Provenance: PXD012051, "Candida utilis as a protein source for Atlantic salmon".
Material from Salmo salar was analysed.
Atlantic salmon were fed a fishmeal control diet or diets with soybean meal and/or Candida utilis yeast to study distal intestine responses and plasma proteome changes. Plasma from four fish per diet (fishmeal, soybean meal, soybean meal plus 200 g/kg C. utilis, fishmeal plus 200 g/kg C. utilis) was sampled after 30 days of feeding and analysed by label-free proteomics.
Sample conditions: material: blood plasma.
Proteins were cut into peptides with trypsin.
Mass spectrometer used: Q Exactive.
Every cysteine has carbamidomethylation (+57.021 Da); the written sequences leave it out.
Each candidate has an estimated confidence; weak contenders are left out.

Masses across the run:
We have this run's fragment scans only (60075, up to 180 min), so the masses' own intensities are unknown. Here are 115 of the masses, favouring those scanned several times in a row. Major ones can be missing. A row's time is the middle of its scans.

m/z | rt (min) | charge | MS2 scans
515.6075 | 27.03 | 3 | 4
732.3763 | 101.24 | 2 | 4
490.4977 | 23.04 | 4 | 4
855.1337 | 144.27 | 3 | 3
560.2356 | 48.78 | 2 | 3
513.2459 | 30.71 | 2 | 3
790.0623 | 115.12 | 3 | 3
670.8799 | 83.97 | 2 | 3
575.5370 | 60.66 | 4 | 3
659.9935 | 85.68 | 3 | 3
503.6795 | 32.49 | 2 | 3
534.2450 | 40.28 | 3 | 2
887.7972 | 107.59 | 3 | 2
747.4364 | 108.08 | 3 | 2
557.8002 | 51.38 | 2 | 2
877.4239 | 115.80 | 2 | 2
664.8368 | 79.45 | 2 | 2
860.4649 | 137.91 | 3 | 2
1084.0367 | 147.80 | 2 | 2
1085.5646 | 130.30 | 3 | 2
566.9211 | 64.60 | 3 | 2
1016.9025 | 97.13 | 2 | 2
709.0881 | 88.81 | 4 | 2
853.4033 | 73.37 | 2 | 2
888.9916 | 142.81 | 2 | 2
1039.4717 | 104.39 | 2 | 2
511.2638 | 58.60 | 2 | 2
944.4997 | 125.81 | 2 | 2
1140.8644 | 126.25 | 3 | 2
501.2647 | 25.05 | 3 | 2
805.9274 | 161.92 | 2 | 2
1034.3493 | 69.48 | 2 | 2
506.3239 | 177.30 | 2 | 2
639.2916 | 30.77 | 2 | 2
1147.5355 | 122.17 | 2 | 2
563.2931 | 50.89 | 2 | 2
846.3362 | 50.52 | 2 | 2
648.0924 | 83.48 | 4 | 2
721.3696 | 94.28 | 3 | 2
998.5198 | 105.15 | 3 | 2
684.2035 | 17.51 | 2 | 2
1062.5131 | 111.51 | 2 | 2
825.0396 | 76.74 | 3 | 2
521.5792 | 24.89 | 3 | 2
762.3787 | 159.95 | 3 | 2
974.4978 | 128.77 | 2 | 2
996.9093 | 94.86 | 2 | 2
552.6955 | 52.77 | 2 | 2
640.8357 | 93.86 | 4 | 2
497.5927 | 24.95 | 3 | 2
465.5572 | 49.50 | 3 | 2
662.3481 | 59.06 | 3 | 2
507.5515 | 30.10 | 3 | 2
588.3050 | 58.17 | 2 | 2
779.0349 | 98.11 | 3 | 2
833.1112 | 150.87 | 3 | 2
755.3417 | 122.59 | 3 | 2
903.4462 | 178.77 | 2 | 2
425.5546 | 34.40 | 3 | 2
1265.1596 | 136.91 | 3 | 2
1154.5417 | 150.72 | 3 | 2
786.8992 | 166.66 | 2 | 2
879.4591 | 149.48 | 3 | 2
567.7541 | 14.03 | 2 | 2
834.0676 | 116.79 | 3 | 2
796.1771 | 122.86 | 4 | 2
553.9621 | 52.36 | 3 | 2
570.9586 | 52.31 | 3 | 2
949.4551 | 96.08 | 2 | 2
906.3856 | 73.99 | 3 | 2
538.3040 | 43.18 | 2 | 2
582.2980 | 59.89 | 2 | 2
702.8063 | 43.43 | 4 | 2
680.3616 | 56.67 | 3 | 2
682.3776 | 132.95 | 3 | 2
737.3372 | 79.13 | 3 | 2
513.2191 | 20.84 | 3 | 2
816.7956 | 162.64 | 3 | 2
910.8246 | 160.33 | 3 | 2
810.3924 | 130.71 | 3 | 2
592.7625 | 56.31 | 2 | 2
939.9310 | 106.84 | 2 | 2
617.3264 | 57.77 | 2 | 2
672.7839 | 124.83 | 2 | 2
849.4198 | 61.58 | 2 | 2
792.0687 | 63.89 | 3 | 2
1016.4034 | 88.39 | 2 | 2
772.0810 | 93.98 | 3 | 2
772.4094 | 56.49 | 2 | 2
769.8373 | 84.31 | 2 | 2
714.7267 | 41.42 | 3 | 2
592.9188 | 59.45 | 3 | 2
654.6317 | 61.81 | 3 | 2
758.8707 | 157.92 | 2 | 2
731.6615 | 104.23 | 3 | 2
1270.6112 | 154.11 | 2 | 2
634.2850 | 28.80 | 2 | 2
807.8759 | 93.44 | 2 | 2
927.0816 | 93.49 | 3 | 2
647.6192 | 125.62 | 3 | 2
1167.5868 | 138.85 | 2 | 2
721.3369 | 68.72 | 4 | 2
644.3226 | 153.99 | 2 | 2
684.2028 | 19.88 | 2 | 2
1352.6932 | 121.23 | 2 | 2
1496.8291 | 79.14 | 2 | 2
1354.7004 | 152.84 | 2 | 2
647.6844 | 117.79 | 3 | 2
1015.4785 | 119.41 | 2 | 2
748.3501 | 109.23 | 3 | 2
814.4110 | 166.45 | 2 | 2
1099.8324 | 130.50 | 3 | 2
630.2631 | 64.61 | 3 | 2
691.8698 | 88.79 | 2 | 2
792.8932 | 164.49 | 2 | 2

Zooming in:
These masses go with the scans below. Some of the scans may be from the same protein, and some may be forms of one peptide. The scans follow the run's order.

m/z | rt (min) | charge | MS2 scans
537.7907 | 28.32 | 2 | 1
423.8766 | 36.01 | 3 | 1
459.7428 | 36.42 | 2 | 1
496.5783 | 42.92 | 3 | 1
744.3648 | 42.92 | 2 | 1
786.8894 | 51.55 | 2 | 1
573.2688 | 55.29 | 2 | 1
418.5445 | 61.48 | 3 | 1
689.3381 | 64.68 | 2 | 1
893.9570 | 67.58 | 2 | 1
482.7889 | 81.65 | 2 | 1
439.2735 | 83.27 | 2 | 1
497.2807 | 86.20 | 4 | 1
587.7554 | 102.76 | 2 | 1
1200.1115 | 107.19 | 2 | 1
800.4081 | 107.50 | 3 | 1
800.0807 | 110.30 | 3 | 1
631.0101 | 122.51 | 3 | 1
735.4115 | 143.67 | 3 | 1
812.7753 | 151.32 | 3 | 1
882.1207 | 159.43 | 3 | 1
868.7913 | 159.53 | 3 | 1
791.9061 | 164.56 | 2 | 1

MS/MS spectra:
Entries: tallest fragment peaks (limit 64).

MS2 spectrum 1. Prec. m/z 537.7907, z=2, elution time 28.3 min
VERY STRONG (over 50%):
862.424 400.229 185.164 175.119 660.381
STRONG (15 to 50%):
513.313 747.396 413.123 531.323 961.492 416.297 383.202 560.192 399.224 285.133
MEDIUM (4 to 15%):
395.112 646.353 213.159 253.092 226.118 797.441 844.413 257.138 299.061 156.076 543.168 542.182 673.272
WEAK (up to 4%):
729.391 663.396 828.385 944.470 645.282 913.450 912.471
Possible sequences:
- IVDTDDLKR: 0.99
Protein: Complement C3 (LOC106595495, A0A1S3QRL5)
Marked peaks:
- 175.119: y1
- 185.164: a2
- 213.159: b2
- 416.297: y3
- 513.313: y4-18
- 531.323: y4
- 646.353: y5
- 729.391: y6-18
- 747.396: y6
- 844.413: y7-18
- 862.424: y7
- 944.470: y8-17
- 961.492: y8

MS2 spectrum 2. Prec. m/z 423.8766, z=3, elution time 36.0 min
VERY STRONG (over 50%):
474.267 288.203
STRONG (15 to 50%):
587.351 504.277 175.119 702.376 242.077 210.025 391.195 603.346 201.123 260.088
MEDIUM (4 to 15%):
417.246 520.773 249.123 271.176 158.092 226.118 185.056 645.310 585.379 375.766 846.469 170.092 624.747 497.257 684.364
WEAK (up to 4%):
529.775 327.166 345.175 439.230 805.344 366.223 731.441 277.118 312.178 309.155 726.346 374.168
Possible sequences:
- FEM[Oxidation]DKVLSER: 0.99
Protein: Complement C3 (LOC106595495, A0A1S3QRL5)
Marked peaks:
- 158.092: y1-17
- 175.119: y1
- 249.123: a2
- 277.118: b2
- 366.223: y6^2
- 374.168: y3-17
- 391.195: y3
- 497.257: y8^2
- 504.277: y4
- 603.346: y5
- 731.441: y6
- 846.469: y7
Another precursor seems to contribute: GSDLGELR [z=2] - b3 260.088, y2 288.203, y3 417.246, y4 474.267, y5 587.351, y6 702.376

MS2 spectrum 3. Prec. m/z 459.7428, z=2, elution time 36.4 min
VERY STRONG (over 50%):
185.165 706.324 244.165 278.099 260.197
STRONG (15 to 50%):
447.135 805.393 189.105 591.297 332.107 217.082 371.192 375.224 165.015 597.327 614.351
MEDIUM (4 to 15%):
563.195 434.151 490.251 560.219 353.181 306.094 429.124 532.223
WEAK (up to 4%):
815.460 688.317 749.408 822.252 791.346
Against scan 1, the neutral mass is about 156.10 Da lighter. Shifted by that mass: scan 1's y3 to 260.197 (y2 here), y4 to 375.224 (y3 here), y5 to 490.251 (y4 here), y6 to 591.297 (y5 here), y7 to 706.324 (y6 here).
Possible sequences:
- IVDTDDLK: 0.99
Protein: Complement C3 (LOC106595495, A0A1S3QRL5)
Marked peaks:
- 185.165: a2
- 217.082: internal DT
- 260.197: y2
- 332.107: internal DTD
- 375.224: y3
- 447.135: internal DTDD
- 490.251: y4
- 591.297: y5
- 688.317: y6-18
- 706.324: y6
- 805.393: y7

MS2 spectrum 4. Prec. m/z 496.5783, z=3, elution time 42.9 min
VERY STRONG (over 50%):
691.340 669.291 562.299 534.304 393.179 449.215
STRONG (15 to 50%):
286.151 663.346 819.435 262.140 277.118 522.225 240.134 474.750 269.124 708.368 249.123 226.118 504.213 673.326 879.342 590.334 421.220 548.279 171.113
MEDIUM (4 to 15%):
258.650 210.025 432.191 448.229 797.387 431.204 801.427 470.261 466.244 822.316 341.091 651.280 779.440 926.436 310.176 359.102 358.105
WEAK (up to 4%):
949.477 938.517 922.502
Possible sequences:
- ERYIEKFEMDK: 0.99
Protein: Complement C3 (LOC106595495, A0A1S3QRL5)
Marked peaks:
- 249.123: internal FE-28
- 262.140: y2
- 269.124: b2-17
- 277.118: internal FE
- 286.151: b2
- 393.179: y3
- 421.220: a3
- 431.204: b3-18
- 432.191: b3-17
- 449.215: b3
- 474.750: b7-18^2
- 504.213: y4-18
- 522.225: y4
- 534.304: a4
- 548.279: b8^2
- 562.299: b4
- 651.280: y5-18
- 663.346: a5
- 669.291: y5
- 673.326: b5-18
- 691.340: b5
- 797.387: y6
- 801.427: b6-18
- 819.435: b6
- 926.436: y7
- 949.477: b7-17

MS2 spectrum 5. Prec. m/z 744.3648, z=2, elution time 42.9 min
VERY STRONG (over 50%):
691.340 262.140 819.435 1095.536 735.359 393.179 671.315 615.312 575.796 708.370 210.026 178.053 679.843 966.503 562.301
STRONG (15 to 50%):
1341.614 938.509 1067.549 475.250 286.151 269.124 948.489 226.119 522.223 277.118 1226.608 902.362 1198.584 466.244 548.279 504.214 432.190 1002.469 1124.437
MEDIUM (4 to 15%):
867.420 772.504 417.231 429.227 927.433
Same neutral mass as scan 4, at another charge and at about the same time. Recurring here: that scan's b2, b4, b5, b6, b8^2, y2, y3 and y4.
Possible sequences:
- ERYIEKFEMDK: 0.99
Protein: Complement C3 (LOC106595495, A0A1S3QRL5)
Marked peaks:
- 262.140: y2
- 269.124: b2-17
- 277.118: internal FE
- 286.151: b2
- 393.179: y3
- 432.190: b3-17
- 504.214: y4-18
- 522.223: y4
- 548.279: b8^2
- 562.301: b4
- 671.315: b10^2
- 679.843: y10^2
- 691.340: b5
- 735.359: precursor-18^2
- 819.435: b6
- 938.509: a7
- 948.489: b7-18
- 966.503: b7
- 1067.549: a8
- 1095.536: b8
- 1341.614: b10

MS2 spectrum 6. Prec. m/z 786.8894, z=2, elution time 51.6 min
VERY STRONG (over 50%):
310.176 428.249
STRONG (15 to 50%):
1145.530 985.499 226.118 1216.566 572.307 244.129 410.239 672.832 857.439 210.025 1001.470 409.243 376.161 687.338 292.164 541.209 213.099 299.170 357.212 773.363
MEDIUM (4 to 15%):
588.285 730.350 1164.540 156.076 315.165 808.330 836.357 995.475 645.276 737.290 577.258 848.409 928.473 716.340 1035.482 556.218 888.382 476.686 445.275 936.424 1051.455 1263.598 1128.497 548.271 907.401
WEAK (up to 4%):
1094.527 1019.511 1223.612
Possible sequences:
- IDKACGAGLDYVYK: 0.99
Protein: Complement C3 (LOC106595495, A0A1S3QRL5)
Marked peaks:
- 244.129: internal DK
- 292.164: y2-18
- 299.170: internal GAGL
- 310.176: y2
- 315.165: internal DKA
- 357.212: b3
- 409.243: y3
- 410.239: b4-18
- 428.249: b4
- 572.307: y4
- 588.285: b5
- 672.832: y12^2
- 687.338: y5
- 716.340: b7
- 730.350: y13^2
- 773.363: b8
- 857.439: y7
- 928.473: y8
- 985.499: y9
- 1001.470: b10
- 1128.497: y10-17
- 1145.530: y10
- 1164.540: b11
- 1216.566: y11
- 1263.598: b12

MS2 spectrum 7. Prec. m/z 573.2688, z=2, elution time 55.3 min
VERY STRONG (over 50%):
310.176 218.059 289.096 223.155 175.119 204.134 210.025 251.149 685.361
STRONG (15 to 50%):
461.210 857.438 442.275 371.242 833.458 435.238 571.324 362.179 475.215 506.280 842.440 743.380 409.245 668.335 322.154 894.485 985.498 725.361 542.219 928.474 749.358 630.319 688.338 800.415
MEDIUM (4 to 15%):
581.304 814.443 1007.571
Relative to scan 6, this peptide measures about 427.24 Da lighter. Recurring here: scan 6's y2, y3, y7, y8 and y9. Moved by the same mass: scan 6's b7 to 289.096 (b3 here).
Possible sequences:
- CGAGLDYVYK: 0.99
Protein: Complement C3 (LOC106595495, A0A1S3QRL5)
Marked peaks:
- 218.059: b2
- 289.096: b3
- 310.176: y2
- 409.245: y3
- 800.415: y6
- 857.438: y7
- 928.474: y8
- 985.498: y9

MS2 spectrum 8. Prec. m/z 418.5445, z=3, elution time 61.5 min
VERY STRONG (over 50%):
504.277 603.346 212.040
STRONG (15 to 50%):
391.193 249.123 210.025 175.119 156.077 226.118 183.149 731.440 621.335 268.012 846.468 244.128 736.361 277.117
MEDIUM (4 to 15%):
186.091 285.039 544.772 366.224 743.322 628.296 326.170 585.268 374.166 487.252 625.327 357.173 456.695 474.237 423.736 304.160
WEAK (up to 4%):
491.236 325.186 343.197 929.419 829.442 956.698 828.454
Against scan 2, this peptide measures about 16.00 Da lighter. Shared peaks include scan 2's b2, y1, y3, y4, y5, y6, y6^2 and y7.
Possible sequences:
- FEMDKVLSER: 0.99
Protein: Complement C3 (LOC106595495, A0A1S3QRL5)
Marked peaks:
- 175.119: y1
- 244.128: y4-17^2
- 249.123: a2
- 277.117: b2
- 304.160: y2
- 343.197: internal DKV
- 366.224: y6^2
- 374.166: y3-17
- 391.193: y3
- 423.736: y7^2
- 474.237: internal MDKV
- 487.252: y4-17
- 504.277: y4
- 544.772: y9-18^2
- 603.346: y5
- 731.440: y6
- 828.454: y7-18
- 829.442: y7-17
- 846.468: y7

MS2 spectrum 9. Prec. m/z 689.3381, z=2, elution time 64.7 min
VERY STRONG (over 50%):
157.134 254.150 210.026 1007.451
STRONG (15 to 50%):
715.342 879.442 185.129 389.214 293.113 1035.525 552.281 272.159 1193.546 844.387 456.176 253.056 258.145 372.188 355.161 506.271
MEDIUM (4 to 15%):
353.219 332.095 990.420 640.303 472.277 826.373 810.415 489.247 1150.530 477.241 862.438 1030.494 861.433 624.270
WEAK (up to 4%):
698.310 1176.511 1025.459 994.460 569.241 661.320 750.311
Possible sequences:
- AISVYEYYNQK: 0.99
Protein: Complement C3 (LOC106595495, A0A1S3QRL5)
Marked peaks:
- 157.134: a2
- 185.129: b2
- 254.150: b3-18
- 258.145: y2-17
- 272.159: b3
- 293.113: internal YE
- 353.219: b4-18
- 372.188: y3-17
- 389.214: y3
- 456.176: internal YEY
- 552.281: y4
- 698.310: y5-17
- 715.342: y5
- 826.373: y6-18
- 844.387: y6
- 990.420: y7-17
- 1007.451: y7
- 1176.511: y9-17
- 1193.546: y9

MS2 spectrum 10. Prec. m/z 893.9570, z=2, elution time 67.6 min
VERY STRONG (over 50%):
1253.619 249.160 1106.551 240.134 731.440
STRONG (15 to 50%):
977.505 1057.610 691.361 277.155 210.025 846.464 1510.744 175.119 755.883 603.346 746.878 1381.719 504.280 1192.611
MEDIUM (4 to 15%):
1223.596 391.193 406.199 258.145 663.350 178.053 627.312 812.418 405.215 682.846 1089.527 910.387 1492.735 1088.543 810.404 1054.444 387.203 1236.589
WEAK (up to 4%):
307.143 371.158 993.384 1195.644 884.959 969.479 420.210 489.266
Against scan 8, the neutral mass is about 533.29 Da heavier. The peaks in common include that scan's y1, y3, y4, y5, y6 and y7. Moved by the same mass: that scan's b2 to 810.404 (b6 here).
Possible sequences:
- YIEKFEMDKVLSER: 0.99
Protein: Complement C3 (LOC106595495, A0A1S3QRL5)
Marked peaks:
- 175.119: y1
- 240.134: internal EK-18
- 249.160: a2
- 258.145: internal EK
- 277.155: b2
- 387.203: internal EKF-18
- 391.193: y3
- 405.215: internal EKF
- 406.199: b3
- 504.280: y4
- 603.346: y5
- 627.312: y10^2
- 663.350: b5-18
- 682.846: y11-17^2
- 691.361: y11^2
- 731.440: y6
- 746.878: y12-18^2
- 755.883: y12^2
- 810.404: b6
- 812.418: y13^2
- 846.464: y7
- 884.959: precursor-18^2
- 977.505: y8
- 1088.543: y9-18
- 1089.527: y9-17
- 1106.551: y9
- 1236.589: y10-17
- 1253.619: y10
- 1381.719: y11
- 1492.735: y12-18
- 1510.744: y12

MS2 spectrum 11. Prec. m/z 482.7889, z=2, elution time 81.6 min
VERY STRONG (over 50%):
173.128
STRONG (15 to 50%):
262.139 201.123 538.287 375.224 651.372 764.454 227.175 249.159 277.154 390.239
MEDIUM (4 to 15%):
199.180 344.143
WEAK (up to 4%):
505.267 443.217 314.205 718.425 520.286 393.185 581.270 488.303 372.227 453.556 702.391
Possible sequences:
- SLILYLDK: 0.99
Protein: Complement C3 (LOC106595495, A0A1S3QRL5)
Marked peaks:
- 173.128: a2
- 199.180: internal LI-28
- 201.123: b2
- 227.175: internal LI
- 249.159: internal LY-28
- 262.139: y2
- 277.154: internal LY
- 314.205: b3
- 375.224: y3
- 390.239: internal ILY
- 505.267: internal LYLD
- 538.287: y4
- 651.372: y5
- 764.454: y6

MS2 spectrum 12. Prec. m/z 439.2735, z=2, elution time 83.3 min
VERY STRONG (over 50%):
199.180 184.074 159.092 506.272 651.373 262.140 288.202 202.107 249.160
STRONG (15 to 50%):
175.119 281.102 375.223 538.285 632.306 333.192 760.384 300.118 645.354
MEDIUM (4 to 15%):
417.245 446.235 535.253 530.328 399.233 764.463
Relative to scan 11, the neutral mass is about 87.03 Da lighter. Recurring here: scan 11's y2, y3, y4, y5 and y6.
Possible sequences:
- LILYLDK: 0.90
- LIIYLDK: 0.05
Protein: Complement C3 (LOC106595495, A0A1S3QRL5)
Marked peaks for the leading candidate:
- 199.180: a2
- 262.140: y2
- 375.223: y3
- 538.285: y4
- 651.373: y5
- 764.463: y6

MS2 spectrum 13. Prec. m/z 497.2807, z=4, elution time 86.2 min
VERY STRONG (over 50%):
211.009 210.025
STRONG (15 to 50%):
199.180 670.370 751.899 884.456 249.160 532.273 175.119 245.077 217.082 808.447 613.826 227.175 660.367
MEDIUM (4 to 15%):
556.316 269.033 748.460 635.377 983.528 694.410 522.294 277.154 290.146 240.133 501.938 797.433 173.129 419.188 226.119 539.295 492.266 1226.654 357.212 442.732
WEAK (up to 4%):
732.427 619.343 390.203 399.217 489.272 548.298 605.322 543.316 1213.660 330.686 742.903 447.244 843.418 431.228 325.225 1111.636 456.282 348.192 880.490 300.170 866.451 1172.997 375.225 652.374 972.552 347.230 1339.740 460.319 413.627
Possible sequences:
- GSLILYLDKVSHKLEDR: 0.99
Protein: Complement C3 (LOC106595495, A0A1S3QRL5)
Marked peaks:
- 175.119: y1
- 199.180: internal LI-28
- 217.082: internal ED-28
- 227.175: internal LI
- 240.133: b3-18
- 245.077: internal ED
- 249.160: internal LY-28
- 277.154: internal LY
- 290.146: y2
- 330.686: y5^2
- 357.212: internal LDK
- 399.217: y6^2
- 419.188: y3
- 442.732: y7^2
- 447.244: y11^3
- 456.282: internal LDKV
- 492.266: y8^2
- 532.273: y4
- 539.295: y13^3
- 543.316: b10-17^2
- 556.316: y9^2
- 605.322: y10-17^2
- 613.826: y10^2
- 660.367: y5
- 670.370: y11^2
- 742.903: y12-18^2
- 751.899: y12^2
- 797.433: y6
- 808.447: y13^2
- 866.451: y7-18
- 884.456: y7
- 983.528: y8
- 1111.636: y9
- 1226.654: y10
- 1339.740: y11

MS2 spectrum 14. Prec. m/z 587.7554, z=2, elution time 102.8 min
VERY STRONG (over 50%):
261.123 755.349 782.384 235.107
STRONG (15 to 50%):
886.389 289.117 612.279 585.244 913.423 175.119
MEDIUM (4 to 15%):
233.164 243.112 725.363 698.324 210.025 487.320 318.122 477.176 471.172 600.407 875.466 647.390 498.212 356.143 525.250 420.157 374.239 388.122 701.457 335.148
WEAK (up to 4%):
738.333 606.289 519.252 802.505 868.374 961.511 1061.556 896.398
Possible sequences:
- [Delta:H(2)C(2)]-DFMGLSYCR: 0.85
Protein: Complement C3 (LOC106595495, A0A1S3QRL5)
Marked peaks:
- 175.119: y1
- 261.123: a2
- 289.117: b2
- 318.122: y2-17
- 335.148: y2
- 420.157: b3
- 477.176: b4
- 498.212: y3
- 585.244: y4
- 698.324: y5
- 755.349: y6
- 868.374: y7-18
- 886.389: y7

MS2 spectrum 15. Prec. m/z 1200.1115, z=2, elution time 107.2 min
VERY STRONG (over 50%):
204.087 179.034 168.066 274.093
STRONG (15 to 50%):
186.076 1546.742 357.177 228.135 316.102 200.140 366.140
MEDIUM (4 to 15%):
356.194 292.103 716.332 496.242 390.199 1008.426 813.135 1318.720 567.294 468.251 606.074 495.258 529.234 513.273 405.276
Possible sequences:
- VQEVGVLQPAAISVYEYYN[Deamidated]QK: 0.50
- VQEVGVLQPAAISVYEYYNQ[Deamidated]K: 0.35
Protein: Complement C3 (LOC106595495, A0A1S3QRL5)
Marked peaks for the leading candidate:
- 200.140: a2
- 228.135: b2
- 357.177: b3
- 390.199: y3
- 495.258: b5-18
- 496.242: b5-17
- 513.273: b5
- 716.332: y5
- 1008.426: y7
- 1546.742: y13

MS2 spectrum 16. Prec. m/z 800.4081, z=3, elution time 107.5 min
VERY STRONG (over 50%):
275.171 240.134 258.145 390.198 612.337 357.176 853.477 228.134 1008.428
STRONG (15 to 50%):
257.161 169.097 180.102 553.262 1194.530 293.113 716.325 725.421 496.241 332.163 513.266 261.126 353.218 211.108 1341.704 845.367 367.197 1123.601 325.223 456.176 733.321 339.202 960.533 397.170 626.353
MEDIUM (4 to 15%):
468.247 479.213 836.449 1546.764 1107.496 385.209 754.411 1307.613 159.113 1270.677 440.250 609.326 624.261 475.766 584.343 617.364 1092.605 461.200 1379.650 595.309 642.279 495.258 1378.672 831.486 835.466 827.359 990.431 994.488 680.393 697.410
Possible sequences:
- VQEVGVLQPAAISVYEYYN[Deamidated]QK: 0.99
Protein: Complement C3 (LOC106595495, A0A1S3QRL5)
Marked peaks:
- 169.097: internal PA
- 211.108: b2-17
- 228.134: b2
- 240.134: internal PAA
- 257.161: y2-18
- 258.145: y2-17
- 275.171: y2
- 293.113: internal YE
- 339.202: internal LQP
- 353.218: internal PAAI
- 357.176: b3
- 385.209: internal EVGV
- 390.198: y3
- 440.250: internal PAAIS
- 456.176: internal YEY
- 479.213: internal SVYE
- 495.258: b5-18
- 496.241: b5-17
- 513.266: b5
- 553.262: y4
- 584.343: a6
- 595.309: b6-17
- 612.337: b6
- 716.325: y5
- 725.421: b7
- 827.359: y6-18
- 835.466: b8-18
- 836.449: b8-17
- 845.367: y6
- 853.477: b8
- 1008.428: y7
- 1092.605: b11
- 1107.496: y8
- 1194.530: y9
- 1307.613: y10

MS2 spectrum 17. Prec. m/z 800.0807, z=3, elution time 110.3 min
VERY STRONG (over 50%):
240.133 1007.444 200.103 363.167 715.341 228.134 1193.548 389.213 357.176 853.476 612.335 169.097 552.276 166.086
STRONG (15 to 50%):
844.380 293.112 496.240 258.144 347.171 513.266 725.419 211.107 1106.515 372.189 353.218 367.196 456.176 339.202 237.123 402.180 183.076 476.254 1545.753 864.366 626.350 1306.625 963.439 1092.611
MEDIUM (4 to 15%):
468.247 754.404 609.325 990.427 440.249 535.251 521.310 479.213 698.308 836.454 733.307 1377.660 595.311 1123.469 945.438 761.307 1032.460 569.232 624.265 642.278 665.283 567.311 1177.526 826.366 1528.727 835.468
Compared with scan 16, the neutral mass is about 0.98 Da lighter. Recurring here: that scan's b2, b3, b5, b6, b7, b8 and b11. Shifted by that mass: scan 16's y3 to 389.213, y4 to 552.276, y5 to 715.341, y6 to 844.380, y7 to 1007.444.
Possible sequences:
- VQEVGVLQPAAISVYEYYNQK: 0.99
Protein: Complement C3 (LOC106595495, A0A1S3QRL5)
Marked peaks:
- 169.097: internal PA
- 211.107: b2-17
- 228.134: b2
- 240.133: internal PAA
- 258.144: y2-17
- 293.112: internal YE
- 339.202: internal LQP
- 353.218: internal PAAI
- 357.176: b3
- 372.189: y3-17
- 389.213: y3
- 440.249: internal PAAIS
- 456.176: internal YEY
- 479.213: internal SVYE
- 496.240: b5-17
- 513.266: b5
- 535.251: y4-17
- 552.276: y4
- 569.232: internal YYNQ
- 595.311: b6-17
- 612.335: b6
- 698.308: y5-17
- 715.341: y5
- 725.419: b7
- 826.366: y6-18
- 835.468: b8-18
- 836.454: b8-17
- 844.380: y6
- 853.476: b8
- 990.427: y7-17
- 1007.444: y7
- 1092.611: b11
- 1106.515: y8
- 1193.548: y9
- 1306.625: y10
- 1377.660: y11
- 1528.727: y13-17
- 1545.753: y13

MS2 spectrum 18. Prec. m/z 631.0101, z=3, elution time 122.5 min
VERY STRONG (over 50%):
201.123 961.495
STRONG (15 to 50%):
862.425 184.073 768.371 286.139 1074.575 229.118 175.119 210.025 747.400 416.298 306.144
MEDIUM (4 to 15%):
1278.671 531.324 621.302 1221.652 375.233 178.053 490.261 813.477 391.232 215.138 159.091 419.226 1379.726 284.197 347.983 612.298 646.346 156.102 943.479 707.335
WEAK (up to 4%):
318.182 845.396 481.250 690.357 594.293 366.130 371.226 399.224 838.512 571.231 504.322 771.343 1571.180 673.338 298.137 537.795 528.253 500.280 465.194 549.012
Relative to scan 1, the neutral mass is about 816.44 Da heavier. Recurring here: scan 1's y1, y3, y4, y5, y6, y7 and y8.
Possible sequences:
- DIGLLTGFIVDTDDLKR: 0.99
Protein: Complement C3 (LOC106595495, A0A1S3QRL5)
Marked peaks:
- 175.119: y1
- 201.123: a2
- 215.138: internal LT
- 229.118: b2
- 284.197: internal IGL
- 286.139: b3
- 306.144: internal TGF
- 318.182: internal GFI
- 371.226: a4
- 399.224: b4
- 416.298: y3
- 419.226: internal LTGF
- 481.250: y8^2
- 531.324: y4
- 537.795: y9^2
- 646.346: y5
- 690.357: y12^2
- 747.400: y6
- 845.396: y7-17
- 862.425: y7
- 943.479: y8-18
- 961.495: y8
- 1074.575: y9
- 1221.652: y10
- 1278.671: y11
- 1379.726: y12

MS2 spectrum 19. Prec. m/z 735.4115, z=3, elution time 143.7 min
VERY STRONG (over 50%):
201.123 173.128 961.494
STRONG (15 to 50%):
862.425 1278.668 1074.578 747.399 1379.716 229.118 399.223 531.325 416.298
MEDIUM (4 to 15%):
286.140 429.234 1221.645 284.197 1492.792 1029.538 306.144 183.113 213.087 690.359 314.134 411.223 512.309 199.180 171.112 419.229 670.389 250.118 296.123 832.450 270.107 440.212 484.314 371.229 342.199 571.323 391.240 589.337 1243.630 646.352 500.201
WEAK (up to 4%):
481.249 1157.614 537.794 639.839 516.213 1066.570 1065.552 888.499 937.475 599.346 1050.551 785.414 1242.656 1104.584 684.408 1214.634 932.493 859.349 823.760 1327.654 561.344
Compared with scan 18, the neutral mass is about 313.20 Da heavier. Recurring here: scan 18's y8, y8^2, y9, y9^2, y10, y11, y12 and y12^2.
Possible sequences:
- SILDIGLLTGFIVDTDDLKR: 0.99
Protein: Complement C3 (LOC106595495, A0A1S3QRL5)
Marked peaks:
- 171.112: internal IG
- 173.128: a2
- 183.113: b2-18
- 201.123: b2
- 229.118: internal LD
- 284.197: internal IGL
- 286.140: internal DIG
- 306.144: internal TGF
- 342.199: internal ILD
- 399.223: internal LDIG
- 411.223: b4-18
- 416.298: y3
- 419.229: internal LTGF
- 429.234: b4
- 481.249: y8^2
- 531.325: y4
- 537.794: y9^2
- 639.839: y11^2
- 646.352: y5
- 690.359: y12^2
- 747.399: y6
- 862.425: y7
- 888.499: y16^2
- 961.494: y8
- 1074.578: y9
- 1221.645: y10
- 1278.668: y11
- 1379.716: y12
- 1492.792: y13

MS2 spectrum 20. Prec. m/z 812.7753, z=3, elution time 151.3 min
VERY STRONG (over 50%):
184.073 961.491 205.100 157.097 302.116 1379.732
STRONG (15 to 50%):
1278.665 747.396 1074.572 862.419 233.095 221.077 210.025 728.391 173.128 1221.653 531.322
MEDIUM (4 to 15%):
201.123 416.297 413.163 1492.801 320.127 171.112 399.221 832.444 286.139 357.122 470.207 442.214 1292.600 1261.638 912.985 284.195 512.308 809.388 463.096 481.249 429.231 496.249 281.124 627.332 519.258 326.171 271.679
Relative to scan 19, this peptide measures about 232.09 Da heavier. Shared peaks include scan 19's y6, y7, y8, y8^2, y9, y10, y11 and y13.
Possible sequences:
- TMSILDIGLLTGFIVDTDDLKR: 0.99
Protein: Complement C3 (LOC106595495, A0A1S3QRL5)
Marked peaks:
- 171.112: internal IG
- 173.128: internal SI-28
- 201.123: internal SI
- 205.100: a2
- 233.095: b2
- 284.195: internal IGL
- 286.139: internal DIG
- 302.116: b3-18
- 320.127: b3
- 399.221: internal LDIG
- 416.297: y3
- 429.231: internal SILD
- 481.249: y8^2
- 531.322: y4
- 747.396: y6
- 862.419: y7
- 961.491: y8
- 1074.572: y9
- 1221.653: y10
- 1261.638: y11-17
- 1278.665: y11
- 1492.801: y13

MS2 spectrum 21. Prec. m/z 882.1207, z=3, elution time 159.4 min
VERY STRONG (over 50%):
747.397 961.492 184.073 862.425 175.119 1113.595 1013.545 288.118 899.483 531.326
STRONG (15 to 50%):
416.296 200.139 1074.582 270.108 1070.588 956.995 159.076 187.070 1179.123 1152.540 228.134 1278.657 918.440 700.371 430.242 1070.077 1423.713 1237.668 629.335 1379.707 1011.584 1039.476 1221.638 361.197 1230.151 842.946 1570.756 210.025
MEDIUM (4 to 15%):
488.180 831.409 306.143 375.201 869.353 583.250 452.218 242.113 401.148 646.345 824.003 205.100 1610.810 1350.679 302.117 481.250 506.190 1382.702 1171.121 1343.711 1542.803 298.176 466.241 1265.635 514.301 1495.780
Relative to scan 20, this peptide measures about 208.04 Da heavier. Shared peaks include that scan's y4, y6, y7, y8, y8^2, y9, y10 and y11.
Possible sequences:
- DATMSILDIGLLTGFIVDTDDLKR, carrying a sodium ion in place of a proton (+21.982 Da) at an undetermined site: 0.90
Protein: Complement C3 (LOC106595495, A0A1S3QRL5)
Marked peaks:
- 159.076: a2
- 175.119: y1
- 187.070: b2
- 200.139: y3-17^2
- 270.108: b3-18
- 288.118: b3
- 306.143: internal TGF
- 401.148: b4-18
- 416.296: y3
- 481.250: y8^2
- 488.180: b5-18
- 506.190: b5
- 514.301: y4-17
- 531.326: y4
- 629.335: y5-17
- 646.345: y5
- 747.397: y6
- 862.425: y7
- 869.353: b8
- 956.995: y17^2
- 961.492: y8
- 1013.545: y18^2
- 1039.476: b10
- 1070.077: y19^2
- 1070.588: y19^2 13C
- 1074.582: y9
- 1113.595: y20^2
- 1152.540: b11
- 1179.123: y21^2
- 1221.638: y10
- 1265.635: b12
- 1278.657: y11
- 1379.707: y12
- 1423.713: b14
- 1570.756: b15

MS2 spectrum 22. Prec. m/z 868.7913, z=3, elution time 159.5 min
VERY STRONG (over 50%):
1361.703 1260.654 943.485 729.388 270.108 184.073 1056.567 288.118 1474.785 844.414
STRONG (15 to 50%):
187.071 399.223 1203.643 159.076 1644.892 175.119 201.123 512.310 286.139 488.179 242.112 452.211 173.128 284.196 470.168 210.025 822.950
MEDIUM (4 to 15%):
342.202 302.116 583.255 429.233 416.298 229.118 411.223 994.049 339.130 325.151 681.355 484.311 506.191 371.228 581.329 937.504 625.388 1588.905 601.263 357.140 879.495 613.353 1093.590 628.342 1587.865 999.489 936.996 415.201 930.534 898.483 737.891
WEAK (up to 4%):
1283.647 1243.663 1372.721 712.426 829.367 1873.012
Possible sequences:
- DATMSILDIGLLTGFIVDTD[Dehydrated]DLKR: 0.45
- DATMSILDIGLLTGFIVDTDD[Dehydrated]LKR: 0.45
Protein: Complement C3 (LOC106595495, A0A1S3QRL5)
Marked peaks for the leading candidate:
- 159.076: a2
- 173.128: internal SI-28
- 175.119: y1
- 187.071: b2
- 201.123: internal SI
- 229.118: internal LD
- 270.108: b3-18
- 284.196: internal IGL
- 286.139: internal DIG
- 288.118: b3
- 342.202: internal ILD
- 399.223: internal LDIG
- 416.298: y3
- 429.233: internal SILD
- 488.179: b5-18
- 506.191: b5
- 601.263: b6-18
- 628.342: y5
- 681.355: y12^2
- 729.388: y6
- 737.891: y13^2
- 822.950: y15^2
- 829.367: b8-18
- 844.414: y7
- 879.495: y16^2
- 936.996: y17^2
- 937.504: y17^2 13C
- 943.485: y8
- 999.489: b10-18
- 1056.567: y9
- 1203.643: y10
- 1243.663: b12
- 1260.654: y11
- 1361.703: y12
- 1474.785: y13
- 1587.865: y14
- 1644.892: y15
- 1873.012: y17

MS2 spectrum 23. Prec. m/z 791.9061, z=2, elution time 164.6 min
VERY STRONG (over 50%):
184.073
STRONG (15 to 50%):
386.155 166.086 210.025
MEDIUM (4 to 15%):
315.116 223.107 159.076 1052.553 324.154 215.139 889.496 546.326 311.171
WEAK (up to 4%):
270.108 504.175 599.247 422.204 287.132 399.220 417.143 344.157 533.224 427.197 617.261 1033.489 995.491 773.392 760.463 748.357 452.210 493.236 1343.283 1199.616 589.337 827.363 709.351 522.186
Possible sequences:
- DATM[Oxidation]SILDIGLLTGF: 0.90
Protein: Complement C3 (LOC106595495, A0A1S3QRL5)
Marked peaks:
- 159.076: a2
- 166.086: y1
- 223.107: y2
- 270.108: b3-18
- 324.154: y3
- 399.220: internal LDIG
- 417.143: b4-18
- 504.175: b5-18
- 522.186: b5
- 589.337: y6-18
- 617.261: b6-18
- 748.357: b7
- 1033.489: b10

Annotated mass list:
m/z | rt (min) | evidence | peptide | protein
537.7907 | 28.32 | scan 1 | IVDTDDLKR | Complement C3 (A0A1S3QRL5)
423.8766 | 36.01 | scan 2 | FEM[Oxidation]DKVLSER | Complement C3 (A0A1S3QRL5)
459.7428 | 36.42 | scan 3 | IVDTDDLK | Complement C3 (A0A1S3QRL5)
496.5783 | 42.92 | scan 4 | ERYIEKFEMDK | Complement C3 (A0A1S3QRL5)
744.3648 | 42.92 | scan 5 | ERYIEKFEMDK | Complement C3 (A0A1S3QRL5)
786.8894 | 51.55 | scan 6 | IDKACGAGLDYVYK | Complement C3 (A0A1S3QRL5)
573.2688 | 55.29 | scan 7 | CGAGLDYVYK | Complement C3 (A0A1S3QRL5)
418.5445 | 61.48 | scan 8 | FEMDKVLSER | Complement C3 (A0A1S3QRL5)
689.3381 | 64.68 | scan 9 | AISVYEYYNQK | Complement C3 (A0A1S3QRL5)
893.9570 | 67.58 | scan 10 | YIEKFEMDKVLSER | Complement C3 (A0A1S3QRL5)
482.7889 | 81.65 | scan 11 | SLILYLDK | Complement C3 (A0A1S3QRL5)
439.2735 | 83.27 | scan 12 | LILYLDK | Complement C3 (A0A1S3QRL5)
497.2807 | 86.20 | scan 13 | GSLILYLDKVSHKLEDR | Complement C3 (A0A1S3QRL5)
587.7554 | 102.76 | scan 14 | [Delta:H(2)C(2)]-DFMGLSYCR | Complement C3 (A0A1S3QRL5)
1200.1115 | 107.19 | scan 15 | VQEVGVLQPAAISVYEYYN[Deamidated]QK (site uncertain) | Complement C3 (A0A1S3QRL5)
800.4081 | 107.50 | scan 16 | VQEVGVLQPAAISVYEYYN[Deamidated]QK | Complement C3 (A0A1S3QRL5)
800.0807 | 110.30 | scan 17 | VQEVGVLQPAAISVYEYYNQK | Complement C3 (A0A1S3QRL5)
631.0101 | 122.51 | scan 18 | DIGLLTGFIVDTDDLKR | Complement C3 (A0A1S3QRL5)
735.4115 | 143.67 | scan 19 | SILDIGLLTGFIVDTDDLKR | Complement C3 (A0A1S3QRL5)
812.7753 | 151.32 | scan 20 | TMSILDIGLLTGFIVDTDDLKR | Complement C3 (A0A1S3QRL5)
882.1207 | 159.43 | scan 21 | DATMSILDIGLLTGFIVDTDDLKR with a sodium ion in place of a proton (+21.982 Da); the site is not settled | Complement C3 (A0A1S3QRL5)
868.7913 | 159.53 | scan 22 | DATMSILDIGLLTGFIVDTD[Dehydrated]DLKR (site uncertain) | Complement C3 (A0A1S3QRL5)
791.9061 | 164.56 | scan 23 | DATM[Oxidation]SILDIGLLTGF | Complement C3 (A0A1S3QRL5)

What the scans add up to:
- Scans 1, 2, 3, 4, 5, 6, 7, 8, 9, 10, 11, 12, 13, 14, 15, 16, 17, 18, 19, 20, 21, 22 and 23: 18 peptides of Complement C3 (LOC106595495, A0A1S3QRL5). These scans cover residues 1397-1420, 1426-1458, 1466-1486, 1530-1543 and 1580-1588 of its 1664 residues.